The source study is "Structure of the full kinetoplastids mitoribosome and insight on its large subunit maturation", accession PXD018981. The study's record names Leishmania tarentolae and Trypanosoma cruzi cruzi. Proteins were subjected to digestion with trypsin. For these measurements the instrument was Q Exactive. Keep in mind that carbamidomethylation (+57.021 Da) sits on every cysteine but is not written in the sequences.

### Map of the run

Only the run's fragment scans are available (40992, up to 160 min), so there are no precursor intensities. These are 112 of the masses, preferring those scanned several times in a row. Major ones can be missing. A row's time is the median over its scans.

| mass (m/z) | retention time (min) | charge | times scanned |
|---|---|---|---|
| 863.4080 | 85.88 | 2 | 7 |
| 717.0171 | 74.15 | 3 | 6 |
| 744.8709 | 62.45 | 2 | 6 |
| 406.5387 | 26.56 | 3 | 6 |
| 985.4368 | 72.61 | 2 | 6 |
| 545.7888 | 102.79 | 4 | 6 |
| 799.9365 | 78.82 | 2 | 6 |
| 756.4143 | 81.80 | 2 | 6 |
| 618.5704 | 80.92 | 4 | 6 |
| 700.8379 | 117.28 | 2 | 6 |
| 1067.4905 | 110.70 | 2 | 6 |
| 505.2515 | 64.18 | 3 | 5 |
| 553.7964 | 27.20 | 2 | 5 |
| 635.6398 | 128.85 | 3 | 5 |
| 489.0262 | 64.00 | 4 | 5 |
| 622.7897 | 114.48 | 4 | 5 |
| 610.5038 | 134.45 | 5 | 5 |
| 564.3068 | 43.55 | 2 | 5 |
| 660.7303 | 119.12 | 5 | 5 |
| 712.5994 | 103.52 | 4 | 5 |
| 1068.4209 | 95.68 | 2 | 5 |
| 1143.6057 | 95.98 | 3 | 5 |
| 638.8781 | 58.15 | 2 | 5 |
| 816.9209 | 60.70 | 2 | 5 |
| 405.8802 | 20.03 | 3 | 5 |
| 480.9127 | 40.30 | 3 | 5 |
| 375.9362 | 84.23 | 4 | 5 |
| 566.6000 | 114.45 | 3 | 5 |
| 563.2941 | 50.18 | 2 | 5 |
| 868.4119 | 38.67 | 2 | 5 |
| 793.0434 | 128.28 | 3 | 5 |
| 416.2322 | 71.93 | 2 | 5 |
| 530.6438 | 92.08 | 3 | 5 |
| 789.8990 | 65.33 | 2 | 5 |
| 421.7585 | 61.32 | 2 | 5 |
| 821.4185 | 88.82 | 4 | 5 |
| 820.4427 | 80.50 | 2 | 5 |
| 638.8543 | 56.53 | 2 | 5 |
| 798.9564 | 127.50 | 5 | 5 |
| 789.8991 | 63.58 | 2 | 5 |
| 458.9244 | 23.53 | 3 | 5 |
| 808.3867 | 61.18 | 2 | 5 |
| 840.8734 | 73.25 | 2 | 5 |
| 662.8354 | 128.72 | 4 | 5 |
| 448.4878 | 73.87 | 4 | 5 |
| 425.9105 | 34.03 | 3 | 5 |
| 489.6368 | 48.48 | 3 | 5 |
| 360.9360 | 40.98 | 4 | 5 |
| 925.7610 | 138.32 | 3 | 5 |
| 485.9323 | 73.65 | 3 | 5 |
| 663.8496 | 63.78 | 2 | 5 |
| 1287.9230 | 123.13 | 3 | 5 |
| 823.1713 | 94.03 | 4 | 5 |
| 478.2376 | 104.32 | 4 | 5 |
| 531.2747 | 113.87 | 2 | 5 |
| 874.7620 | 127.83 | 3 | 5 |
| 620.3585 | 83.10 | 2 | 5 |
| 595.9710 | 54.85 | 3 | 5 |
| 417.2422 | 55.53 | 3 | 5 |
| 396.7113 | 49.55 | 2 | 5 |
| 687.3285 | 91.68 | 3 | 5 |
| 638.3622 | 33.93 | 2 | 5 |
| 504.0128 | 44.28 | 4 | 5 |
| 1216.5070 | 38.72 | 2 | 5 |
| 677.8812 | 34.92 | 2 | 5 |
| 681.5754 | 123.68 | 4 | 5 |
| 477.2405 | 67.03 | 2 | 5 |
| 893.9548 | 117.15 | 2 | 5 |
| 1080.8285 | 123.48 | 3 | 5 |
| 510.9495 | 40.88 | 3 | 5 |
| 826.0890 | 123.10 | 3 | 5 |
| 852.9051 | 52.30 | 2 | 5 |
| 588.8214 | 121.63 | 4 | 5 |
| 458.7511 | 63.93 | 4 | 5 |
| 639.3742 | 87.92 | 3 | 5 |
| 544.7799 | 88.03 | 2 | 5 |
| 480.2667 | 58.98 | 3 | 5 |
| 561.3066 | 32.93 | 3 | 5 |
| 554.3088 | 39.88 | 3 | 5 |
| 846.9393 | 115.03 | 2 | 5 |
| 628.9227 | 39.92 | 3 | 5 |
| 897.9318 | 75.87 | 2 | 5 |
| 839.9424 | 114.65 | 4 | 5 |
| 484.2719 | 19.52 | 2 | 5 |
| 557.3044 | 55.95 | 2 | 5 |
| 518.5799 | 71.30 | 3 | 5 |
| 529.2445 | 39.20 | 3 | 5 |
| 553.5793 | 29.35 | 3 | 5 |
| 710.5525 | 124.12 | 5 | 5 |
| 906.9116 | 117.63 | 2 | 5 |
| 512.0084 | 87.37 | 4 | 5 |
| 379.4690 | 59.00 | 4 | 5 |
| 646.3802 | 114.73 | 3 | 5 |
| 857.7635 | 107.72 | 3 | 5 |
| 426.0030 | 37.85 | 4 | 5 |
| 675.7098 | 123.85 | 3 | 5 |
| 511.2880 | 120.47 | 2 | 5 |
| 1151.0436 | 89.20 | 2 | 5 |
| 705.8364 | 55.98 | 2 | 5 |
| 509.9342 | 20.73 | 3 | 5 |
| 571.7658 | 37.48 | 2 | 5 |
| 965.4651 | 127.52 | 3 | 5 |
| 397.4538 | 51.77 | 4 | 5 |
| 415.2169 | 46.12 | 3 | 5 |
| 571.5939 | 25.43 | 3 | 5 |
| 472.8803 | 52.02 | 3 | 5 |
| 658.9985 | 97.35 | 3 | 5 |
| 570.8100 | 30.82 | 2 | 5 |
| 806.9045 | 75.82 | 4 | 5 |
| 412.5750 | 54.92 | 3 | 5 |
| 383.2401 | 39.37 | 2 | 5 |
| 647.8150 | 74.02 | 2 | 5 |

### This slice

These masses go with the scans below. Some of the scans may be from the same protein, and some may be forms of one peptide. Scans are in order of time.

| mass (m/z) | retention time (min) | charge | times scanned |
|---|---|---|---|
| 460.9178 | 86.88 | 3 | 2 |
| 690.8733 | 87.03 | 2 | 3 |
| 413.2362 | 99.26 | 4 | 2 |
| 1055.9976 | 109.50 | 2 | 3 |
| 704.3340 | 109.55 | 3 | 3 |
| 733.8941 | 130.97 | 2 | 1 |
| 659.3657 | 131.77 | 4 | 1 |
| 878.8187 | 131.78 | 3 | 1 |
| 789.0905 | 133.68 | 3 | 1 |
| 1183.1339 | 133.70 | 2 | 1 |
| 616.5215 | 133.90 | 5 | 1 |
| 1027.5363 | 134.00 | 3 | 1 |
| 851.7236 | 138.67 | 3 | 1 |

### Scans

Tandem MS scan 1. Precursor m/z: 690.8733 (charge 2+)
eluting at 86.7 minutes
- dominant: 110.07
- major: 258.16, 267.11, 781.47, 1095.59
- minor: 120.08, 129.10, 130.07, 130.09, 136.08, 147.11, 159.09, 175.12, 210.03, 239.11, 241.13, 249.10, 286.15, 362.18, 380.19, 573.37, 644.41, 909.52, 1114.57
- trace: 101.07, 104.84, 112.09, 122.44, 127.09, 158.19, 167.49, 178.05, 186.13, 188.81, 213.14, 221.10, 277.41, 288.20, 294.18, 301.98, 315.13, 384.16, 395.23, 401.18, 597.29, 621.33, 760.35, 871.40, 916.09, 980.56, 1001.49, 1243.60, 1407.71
Ion assignments: 175.12 is y(1) +R, 288.20 is y(2) +L, 573.37 is y(5) +ATI, 644.41 is y(6) +A, 781.47 is y(7) +H, 909.52 is y(8) +Q, 980.56 is y(9) +A, 1095.59 is y(10) +D, 286.15 is b(2) +WV, 401.18 is b(3) +D, 258.16 is a(2), 315.13 is int. DAQ, 101.07 is imm Q, 110.07 is imm H, 112.09 is imm R-NH3, 159.09 is imm W
Best hit: WVDAQHAATILR (high)
Source protein: Large ribosomal subunit protein bL21m (LtaPh_1407700, A0A640KH80)
Likely also present: HELLQYSDTFK, charge 2, m/z 690.84; its peaks: 147.11 is y(1), 267.11 is b(2), 294.18 is y(2), 380.19 is b(3), 395.23 is y(3), 597.29 is y(5), 621.33 is b(5), 760.35 is y(6), 1001.49 is y(8)

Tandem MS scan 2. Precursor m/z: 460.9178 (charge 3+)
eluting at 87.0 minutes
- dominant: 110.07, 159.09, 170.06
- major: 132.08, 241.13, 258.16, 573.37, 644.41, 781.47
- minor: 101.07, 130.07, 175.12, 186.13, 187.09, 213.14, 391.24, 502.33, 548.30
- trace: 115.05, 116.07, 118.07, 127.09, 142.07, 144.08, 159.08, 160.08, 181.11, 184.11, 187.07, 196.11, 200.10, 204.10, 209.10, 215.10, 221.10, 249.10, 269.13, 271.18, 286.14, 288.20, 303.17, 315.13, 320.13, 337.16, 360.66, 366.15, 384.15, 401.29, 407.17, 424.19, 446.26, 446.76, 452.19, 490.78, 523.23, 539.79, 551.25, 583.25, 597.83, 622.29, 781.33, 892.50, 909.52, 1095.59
The same neutral mass as scan 1, in a different charge state and at about the same time. The peaks in common include scan 1's y(1), y(2), y(5), y(6), y(7), y(8) and y(10).
Ion assignments: 175.12 is y(1) +R, 288.20 is y(2) +L, 401.29 is y(3) +I, 502.33 is y(4) +T, 573.37 is y(5) +A, 644.41 is y(6) +A, 781.47 is y(7) +H, 391.24 is y(7)²⁺, 909.52 is y(8) +Q, 490.78 is y(9)²⁺ +A, 1095.59 is y(10) +D, 548.30 is y(10)²⁺, 597.83 is y(11)²⁺ +V, 271.18 is y(2)-NH3, 892.50 is y(8)-NH3, 446.26 is y(8)-H2O²⁺, 446.76 is y(8)-NH3²⁺, 539.79 is y(10)-NH3²⁺, 583.25 is b(5)-NH3, 360.66 is b(6)-NH3²⁺, 258.16 is a(2), 159.08 is int. DA-CO, 181.11 is int. HA-CO, 187.07 is int. DA, 200.10 is int. AQ, 209.10 is int. HA, 215.10 is int. VD, 286.14 is int. VDA, 315.13 is int. DAQ, 337.16 is int. AQH, 452.19 is int. DAQH, 101.07 is imm Q, 110.07 is imm H, 159.09 is imm W
Best hit: WVDAQHAATILR (high)
Source protein: Large ribosomal subunit protein bL21m (LtaPh_1407700, A0A640KH80)

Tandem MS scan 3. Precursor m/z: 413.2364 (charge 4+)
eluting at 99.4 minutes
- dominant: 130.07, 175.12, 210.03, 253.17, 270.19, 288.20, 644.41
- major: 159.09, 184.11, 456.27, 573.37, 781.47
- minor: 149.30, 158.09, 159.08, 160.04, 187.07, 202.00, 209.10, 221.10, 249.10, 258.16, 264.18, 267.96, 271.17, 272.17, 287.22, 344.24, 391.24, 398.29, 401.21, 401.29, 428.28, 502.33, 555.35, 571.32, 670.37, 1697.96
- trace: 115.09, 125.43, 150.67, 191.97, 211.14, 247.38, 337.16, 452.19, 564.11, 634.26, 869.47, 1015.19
Compared with scan 1, this peptide measures about 269.18 Da heavier. Recurring here: scan 1's y(1), y(2), y(5), y(6) and y(7). Moved by the same mass: scan 1's b(2) to 555.35 (b(4) here), b(3) to 670.37 (b(5) here).
Ion assignments: 175.12 is y(1) +R, 288.20 is y(2) +L, 401.29 is y(3) +I, 502.33 is y(4) +T, 573.37 is y(5) +A, 644.41 is y(6) +A, 781.47 is y(7) +H, 391.24 is y(7)²⁺, 270.19 is b(2) +LR, 456.27 is b(3) +W, 555.35 is b(4) +V, 670.37 is b(5) +D, 869.47 is b(7) +AQ, 158.09 is y(1)-NH3, 271.17 is y(2)-NH3, 253.17 is b(2)-NH3, 428.28 is a(3), 159.08 is int. DA-CO, 187.07 is int. DA, 209.10 is int. HA, 337.16 is int. AQH, 452.19 is int. DAQH, 159.09 is imm W
Best hit: LRWVDAQHAATILR (high)
Source protein: Large ribosomal subunit protein bL21m (LtaPh_1407700, A0A640KH80)

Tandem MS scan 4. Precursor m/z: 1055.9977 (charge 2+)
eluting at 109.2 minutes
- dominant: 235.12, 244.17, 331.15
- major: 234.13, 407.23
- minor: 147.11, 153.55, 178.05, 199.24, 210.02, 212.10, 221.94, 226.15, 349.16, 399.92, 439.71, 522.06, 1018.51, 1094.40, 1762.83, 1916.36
Ion assignments: 147.11 is y(1) +K, 244.17 is y(2) +P, 407.23 is y(3) +Y, 1762.83 is y(15), 235.12 is b(2) +HP, 349.16 is b(3) +N, 226.15 is y(2)-H2O, 331.15 is b(3)-H2O, 212.10 is int. PN
Best hit: HPNPVFTANDGYDLYYPK (fairly high)
Source protein: Large ribosomal subunit protein bL21m (LtaPh_1407700, A0A640KH80)

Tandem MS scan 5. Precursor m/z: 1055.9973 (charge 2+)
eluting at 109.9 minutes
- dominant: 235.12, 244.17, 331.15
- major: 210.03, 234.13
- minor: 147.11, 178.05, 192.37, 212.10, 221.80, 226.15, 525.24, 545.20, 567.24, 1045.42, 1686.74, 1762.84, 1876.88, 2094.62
The same precursor as scan 4. Shared peaks include scan 4's b(2), y(1), y(2) and y(15).
Ion assignments: 147.11 is y(1) +K, 244.17 is y(2) +P, 1762.84 is y(15), 1876.88 is y(16) +N, 235.12 is b(2) +HP, 226.15 is y(2)-H2O, 331.15 is b(3)-H2O, 1686.74 is b(15)-H2O, 212.10 is int. PN
Best hit: HPNPVFTANDGYDLYYPK (low)
Source protein: Large ribosomal subunit protein bL21m (LtaPh_1407700, A0A640KH80), if the peptide is right

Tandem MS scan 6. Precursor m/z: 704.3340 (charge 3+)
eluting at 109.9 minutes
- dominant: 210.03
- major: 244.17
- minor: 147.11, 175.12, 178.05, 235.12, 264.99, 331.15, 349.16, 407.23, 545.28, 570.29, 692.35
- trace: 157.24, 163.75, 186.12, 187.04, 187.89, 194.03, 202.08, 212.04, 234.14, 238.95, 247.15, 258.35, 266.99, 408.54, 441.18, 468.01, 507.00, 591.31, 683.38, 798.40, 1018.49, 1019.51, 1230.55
Same neutral mass as scan 4, at another charge. Recurring here: that scan's b(2), b(3), y(1), y(2) and y(3).
Ion assignments: 147.11 is y(1) +K, 244.17 is y(2) +P, 407.23 is y(3) +Y, 570.29 is y(4) +Y, 683.38 is y(5) +L, 798.40 is y(6) +D, 1018.49 is y(8) +GY, 235.12 is b(2) +HP, 349.16 is b(3) +N, 545.28 is b(5) +PV, 692.35 is b(6) +F, 331.15 is b(3)-H2O, 247.15 is int. VF
Best hit: HPNPVFTANDGYDLYYPK (high)
Source protein: Large ribosomal subunit protein bL21m (LtaPh_1407700, A0A640KH80)

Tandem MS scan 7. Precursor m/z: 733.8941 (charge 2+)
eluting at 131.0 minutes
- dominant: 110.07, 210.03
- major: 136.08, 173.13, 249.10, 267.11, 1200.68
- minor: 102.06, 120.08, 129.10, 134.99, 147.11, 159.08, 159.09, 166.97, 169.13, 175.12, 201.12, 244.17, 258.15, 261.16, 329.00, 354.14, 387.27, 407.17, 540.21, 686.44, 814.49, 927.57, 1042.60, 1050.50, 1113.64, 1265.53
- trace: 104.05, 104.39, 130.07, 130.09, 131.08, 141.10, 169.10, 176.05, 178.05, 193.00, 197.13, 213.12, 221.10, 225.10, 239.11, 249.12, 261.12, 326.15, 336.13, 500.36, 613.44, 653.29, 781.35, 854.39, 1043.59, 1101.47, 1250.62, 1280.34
Ion assignments: 175.12 is y(1) +R, 387.27 is y(3) +LV, 500.36 is y(4) +I, 686.44 is y(5) +W, 814.49 is y(6) +Q, 927.57 is y(7) +L, 1042.60 is y(8) +D, 1113.64 is y(9) +A, 1200.68 is y(10) +S, 267.11 is b(2) +(ac)-SH, 354.14 is b(3) +S, 540.21 is b(5) +AD, 653.29 is b(6) +L, 781.35 is b(7) +Q, 249.10 is b(2)-H2O, 336.13 is b(3)-H2O, 407.17 is b(4)-H2O, 102.06 is a(1), 239.11 is a(2), 326.15 is a(3), 131.08 is int. SA-CO, 159.08 is int. SA, 225.10 is int. HS, 110.07 is imm H, 159.09 is imm W
Best hit: (ac)-SHSADLQWILVR (high)
Source protein: 60S ribosomal protein L28, putative (LtaPh_1110600, A0A640KAX2)

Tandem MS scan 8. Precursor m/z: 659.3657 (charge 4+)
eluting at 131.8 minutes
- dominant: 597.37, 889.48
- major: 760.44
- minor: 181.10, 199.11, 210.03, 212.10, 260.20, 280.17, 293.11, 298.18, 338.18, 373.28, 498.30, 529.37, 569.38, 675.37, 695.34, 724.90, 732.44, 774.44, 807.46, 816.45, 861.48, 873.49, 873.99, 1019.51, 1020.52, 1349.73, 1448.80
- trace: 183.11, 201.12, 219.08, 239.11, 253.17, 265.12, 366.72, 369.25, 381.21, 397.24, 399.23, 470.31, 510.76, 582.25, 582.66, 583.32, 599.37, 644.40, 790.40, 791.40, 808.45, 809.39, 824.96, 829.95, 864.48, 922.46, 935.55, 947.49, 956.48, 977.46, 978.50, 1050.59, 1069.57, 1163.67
Ion assignments: 260.20 is y(2) +LK, 373.28 is y(3) +L, 529.37 is y(5) +GV, 644.40 is y(6) +D, 807.46 is y(7) +Y, 935.55 is y(8) +K, 1050.59 is y(9) +D, 1163.67 is y(10) +L, 1349.73 is y(12) +GE, 675.37 is y(12)²⁺, 1448.80 is y(13) +V, 724.90 is y(13)²⁺, 774.44 is y(14)²⁺ +V, 824.96 is y(15)²⁺ +T, 873.49 is y(16)²⁺ +P, 582.66 is y(16)³⁺, 399.23 is b(3) +IRE, 498.30 is b(4) +V, 597.37 is b(5) +V, 760.44 is b(6) +Y, 889.48 is b(7) +E, 816.45 is y(15)-NH3²⁺, 864.48 is y(16)-H2O²⁺, 253.17 is b(2)-NH3, 1069.57 is b(9)-H2O, 470.31 is a(4), 569.38 is a(5), 732.44 is a(6), 861.48 is a(7), 181.10 is int. PT-H2O, 183.11 is int. TV-H2O, 199.11 is int. PT, 201.12 is int. TV, 265.12 is int. YE-CO, 280.17 is int. PTV-H2O, 293.11 is int. YE, 298.18 is int. PTV, 397.24 is int. PTVV, 873.99 is y(16)²⁺ iso1
Best hit: IREVVYEPTVVGELDKYDGVLLK (high)
Source protein: Large ribosomal subunit protein bL21m (LtaPh_1407700, A0A640KH80)

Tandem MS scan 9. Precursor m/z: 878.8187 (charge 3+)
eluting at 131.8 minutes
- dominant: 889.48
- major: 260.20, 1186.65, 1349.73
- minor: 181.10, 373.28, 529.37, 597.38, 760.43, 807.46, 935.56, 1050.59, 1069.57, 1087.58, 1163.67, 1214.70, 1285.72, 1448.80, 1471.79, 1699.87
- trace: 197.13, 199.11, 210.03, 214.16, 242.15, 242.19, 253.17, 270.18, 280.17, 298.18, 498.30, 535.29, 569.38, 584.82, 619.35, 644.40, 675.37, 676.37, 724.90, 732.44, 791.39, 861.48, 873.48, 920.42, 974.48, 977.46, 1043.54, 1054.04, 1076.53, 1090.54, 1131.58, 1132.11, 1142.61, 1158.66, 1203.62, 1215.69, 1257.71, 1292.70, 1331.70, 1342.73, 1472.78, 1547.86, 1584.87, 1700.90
Same neutral mass as scan 8, at another charge and at about the same time. The peaks in common include that scan's y(8), y(9), y(10), y(12), y(12)²⁺, y(13), y(13)²⁺ and y(16)²⁺.
Ion assignments: 260.20 is y(2) +LK, 373.28 is y(3) +L, 529.37 is y(5) +GV, 644.40 is y(6) +D, 807.46 is y(7) +Y, 935.56 is y(8) +K, 1050.59 is y(9) +D, 1163.67 is y(10) +L, 1292.70 is y(11) +E, 1349.73 is y(12) +G, 675.37 is y(12)²⁺, 1448.80 is y(13) +V, 724.90 is y(13)²⁺, 1547.86 is y(14) +V, 873.48 is y(16)²⁺ +PT, 498.30 is b(4), 597.38 is b(5) +V, 760.43 is b(6) +Y, 889.48 is b(7) +E, 1087.58 is b(9) +PT, 1186.65 is b(10) +V, 1285.72 is b(11) +V, 1342.73 is b(12) +G, 1471.79 is b(13) +E, 1584.87 is b(14) +L, 1699.87 is b(15) +D, 1131.58 is b(20)²⁺, 242.19 is y(2)-H2O, 1331.70 is y(12)-H2O, 253.17 is b(2)-NH3, 1069.57 is b(9)-H2O, 535.29 is b(9)-H2O²⁺, 584.82 is b(10)-H2O²⁺, 569.38 is a(5), 732.44 is a(6), 861.48 is a(7), 1158.66 is a(10), 1257.71 is a(11), 181.10 is int. PT-H2O, 199.11 is int. PT, 270.18 is int. GVL, 280.17 is int. PTV-H2O, 298.18 is int. PTV
Best hit: IREVVYEPTVVGELDKYDGVLLK (high)
Source protein: Large ribosomal subunit protein bL21m (LtaPh_1407700, A0A640KH80)

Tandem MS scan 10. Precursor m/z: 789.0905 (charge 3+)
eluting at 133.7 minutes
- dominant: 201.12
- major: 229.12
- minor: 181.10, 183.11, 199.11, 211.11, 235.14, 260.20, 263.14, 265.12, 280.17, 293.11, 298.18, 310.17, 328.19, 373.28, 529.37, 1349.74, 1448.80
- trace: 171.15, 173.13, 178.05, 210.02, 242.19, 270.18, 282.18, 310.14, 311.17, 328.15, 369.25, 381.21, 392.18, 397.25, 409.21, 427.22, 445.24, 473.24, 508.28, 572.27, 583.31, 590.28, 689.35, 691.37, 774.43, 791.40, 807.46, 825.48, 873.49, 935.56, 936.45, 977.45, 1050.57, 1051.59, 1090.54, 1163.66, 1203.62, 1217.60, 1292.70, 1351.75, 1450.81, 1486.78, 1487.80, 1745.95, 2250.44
Relative to scan 8, the neutral mass is about 269.18 Da lighter. Recurring here: scan 8's y(7), y(8), y(9), y(10), y(12), y(13), y(14)²⁺ and y(16)²⁺. Moved by the same mass: scan 8's b(4) to 229.12 (b(2) here), b(5) to 328.19 (b(3) here).
Ion assignments: 260.20 is y(2) +LK, 373.28 is y(3) +L, 529.37 is y(5) +GV, 807.46 is y(7) +YD, 935.56 is y(8) +K, 1050.57 is y(9) +D, 1163.66 is y(10) +L, 1292.70 is y(11) +E, 1349.74 is y(12) +G, 1448.80 is y(13) +V, 774.43 is y(14)²⁺ +V, 1745.95 is y(16) +PT, 873.49 is y(16)²⁺, 229.12 is b(2) +EV, 328.19 is b(3) +V, 242.19 is y(2)-H2O, 211.11 is b(2)-H2O, 310.17 is b(3)-H2O, 473.24 is b(4)-H2O, 201.12 is a(2), 181.10 is int. PT-H2O, 199.11 is int. PT, 235.14 is int. VY-CO, 263.14 is int. VY, 265.12 is int. YE-CO, 270.18 is int. GVL, 280.17 is int. PTV-H2O, 293.11 is int. YE, 298.18 is int. PTV, 328.15 is int. EPT, 392.18 is int. VYE, 397.25 is int. PTVV, 427.22 is int. EPTV, 583.31 is int. PTVVGE
Best hit: EVVYEPTVVGELDKYDGVLLK (high)
Source protein: Large ribosomal subunit protein bL21m (LtaPh_1407700, A0A640KH80)

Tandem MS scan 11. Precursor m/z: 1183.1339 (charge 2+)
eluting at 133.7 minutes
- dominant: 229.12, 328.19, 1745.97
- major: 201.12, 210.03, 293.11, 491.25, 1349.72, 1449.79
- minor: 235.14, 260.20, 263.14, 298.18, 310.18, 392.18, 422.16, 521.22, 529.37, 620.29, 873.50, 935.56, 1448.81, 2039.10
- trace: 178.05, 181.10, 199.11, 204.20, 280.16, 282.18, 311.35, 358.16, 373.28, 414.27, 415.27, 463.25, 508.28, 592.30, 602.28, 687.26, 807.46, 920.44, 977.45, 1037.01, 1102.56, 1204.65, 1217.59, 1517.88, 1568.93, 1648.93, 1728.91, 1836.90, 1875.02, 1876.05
Same neutral mass as scan 10, in a different charge state and at about the same time. Shared peaks include scan 10's y(3), y(5), y(7), y(8), y(12), y(13), y(16) and y(16)²⁺.
Ion assignments: 260.20 is y(2) +LK, 373.28 is y(3) +L, 529.37 is y(5) +GV, 807.46 is y(7) +YD, 935.56 is y(8) +K, 1349.72 is y(12), 1448.81 is y(13) +V, 1648.93 is y(15) +TV, 1745.97 is y(16) +P, 873.50 is y(16)²⁺, 1875.02 is y(17) +E, 229.12 is b(2) +EV, 328.19 is b(3) +V, 491.25 is b(4) +Y, 620.29 is b(5) +E, 1836.90 is b(16), 310.18 is b(3)-H2O, 602.28 is b(5)-H2O, 201.12 is a(2), 463.25 is a(4), 592.30 is a(5), 181.10 is int. PT-H2O, 199.11 is int. PT, 235.14 is int. VY-CO, 263.14 is int. VY, 280.16 is int. PTV-H2O, 293.11 is int. YE, 298.18 is int. PTV, 358.16 is int. ELD, 392.18 is int. VYE
Best hit: EVVYEPTVVGELDKYDGVLLK (high)
Source protein: Large ribosomal subunit protein bL21m (LtaPh_1407700, A0A640KH80)

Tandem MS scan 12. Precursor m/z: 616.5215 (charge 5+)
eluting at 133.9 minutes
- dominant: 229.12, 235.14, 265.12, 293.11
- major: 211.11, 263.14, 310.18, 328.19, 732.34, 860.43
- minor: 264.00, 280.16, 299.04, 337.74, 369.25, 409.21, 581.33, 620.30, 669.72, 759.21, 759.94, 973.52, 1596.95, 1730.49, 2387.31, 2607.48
Compared with scan 11, this peptide measures about 713.32 Da heavier. The peaks in common include that scan's b(2), b(3) and b(5). Moved by the same mass: scan 11's y(2) to 973.52 (y(8) here).
Ion assignments: 732.34 is y(6), 860.43 is y(7) +K, 973.52 is y(8) +L, 229.12 is b(2) +EV, 328.19 is b(3) +V, 620.30 is b(5) +YE, 211.11 is b(2)-H2O, 310.18 is b(3)-H2O
Best hit: EVVYEPTVVGELDKYDGVLLKDFHASR (low)
Source protein: Large ribosomal subunit protein bL21m (LtaPh_1407700, A0A640KH80), if the peptide is right

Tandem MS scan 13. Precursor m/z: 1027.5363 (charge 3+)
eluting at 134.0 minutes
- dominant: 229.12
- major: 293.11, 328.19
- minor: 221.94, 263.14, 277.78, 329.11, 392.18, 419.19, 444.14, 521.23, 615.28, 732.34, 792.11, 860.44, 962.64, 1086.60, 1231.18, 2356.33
Ion assignments: 732.34 is y(6), 860.44 is y(7) +K, 1086.60 is y(9) +LL, 229.12 is b(2) +EV, 328.19 is b(3) +V, 263.14 is int. VY, 293.11 is int. YE, 392.18 is int. VYE
Best hit: EVVYEPTVVGELDKYDGVLLKDFHASR isolated at M+2 (low)
Source protein: Large ribosomal subunit protein bL21m (LtaPh_1407700, A0A640KH80), if the peptide is right

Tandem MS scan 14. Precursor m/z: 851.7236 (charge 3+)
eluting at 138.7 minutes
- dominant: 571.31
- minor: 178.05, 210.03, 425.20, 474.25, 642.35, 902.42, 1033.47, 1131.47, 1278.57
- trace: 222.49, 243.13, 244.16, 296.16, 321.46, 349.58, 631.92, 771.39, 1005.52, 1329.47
Ion assignments: 474.25 is y(4), 571.31 is y(5) +P, 642.35 is y(6) +A, 771.39 is y(7) +E, 1033.47 is y(9) +MM, 1278.57 is b(11), 243.13 is int. LE, 296.16 is int. PPT, 425.20 is int. PPTE
Best hit: DWDKVEEASAFLEMMEAPPTEK (fairly high)
Source protein: Large ribosomal subunit protein bL21m (LtaPh_1407700, A0A640KH80)

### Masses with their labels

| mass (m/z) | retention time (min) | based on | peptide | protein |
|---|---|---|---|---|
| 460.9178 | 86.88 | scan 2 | WVDAQHAATILR | Large ribosomal subunit protein bL21m (A0A640KH80) |
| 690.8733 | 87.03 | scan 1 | WVDAQHAATILR | Large ribosomal subunit protein bL21m (A0A640KH80) |
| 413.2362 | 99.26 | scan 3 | LRWVDAQHAATILR | Large ribosomal subunit protein bL21m (A0A640KH80) |
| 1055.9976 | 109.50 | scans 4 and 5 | HPNPVFTANDGYDLYYPK | Large ribosomal subunit protein bL21m (A0A640KH80) |
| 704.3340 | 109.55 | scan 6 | HPNPVFTANDGYDLYYPK | Large ribosomal subunit protein bL21m (A0A640KH80) |
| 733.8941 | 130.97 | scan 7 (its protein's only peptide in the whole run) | (ac)-SHSADLQWILVR | 60S ribosomal protein L28, putative (A0A640KAX2) (rests on one peptide) |
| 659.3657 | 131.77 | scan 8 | IREVVYEPTVVGELDKYDGVLLK | Large ribosomal subunit protein bL21m (A0A640KH80) |
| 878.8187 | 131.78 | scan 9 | IREVVYEPTVVGELDKYDGVLLK | Large ribosomal subunit protein bL21m (A0A640KH80) |
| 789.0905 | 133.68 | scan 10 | EVVYEPTVVGELDKYDGVLLK | Large ribosomal subunit protein bL21m (A0A640KH80) |
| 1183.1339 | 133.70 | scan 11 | EVVYEPTVVGELDKYDGVLLK | Large ribosomal subunit protein bL21m (A0A640KH80) |
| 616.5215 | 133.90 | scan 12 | EVVYEPTVVGELDKYDGVLLKDFHASR (uncertain) | Large ribosomal subunit protein bL21m (A0A640KH80), if the peptide is right |
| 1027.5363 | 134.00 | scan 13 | EVVYEPTVVGELDKYDGVLLKDFHASR isolated at M+2 (uncertain) | Large ribosomal subunit protein bL21m (A0A640KH80), if the peptide is right |
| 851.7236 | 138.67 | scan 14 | DWDKVEEASAFLEMMEAPPTEK | Large ribosomal subunit protein bL21m (A0A640KH80) |

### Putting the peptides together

- Scans 1, 2, 3, 4, 6, 8, 9, 10, 11 and 14: 6 peptides of Large ribosomal subunit protein bL21m (LtaPh_1407700, A0A640KH80). These scans cover residues 104-140 and 147-186 of its 186 residues. Scans 5, 12 and 13 may belong here too.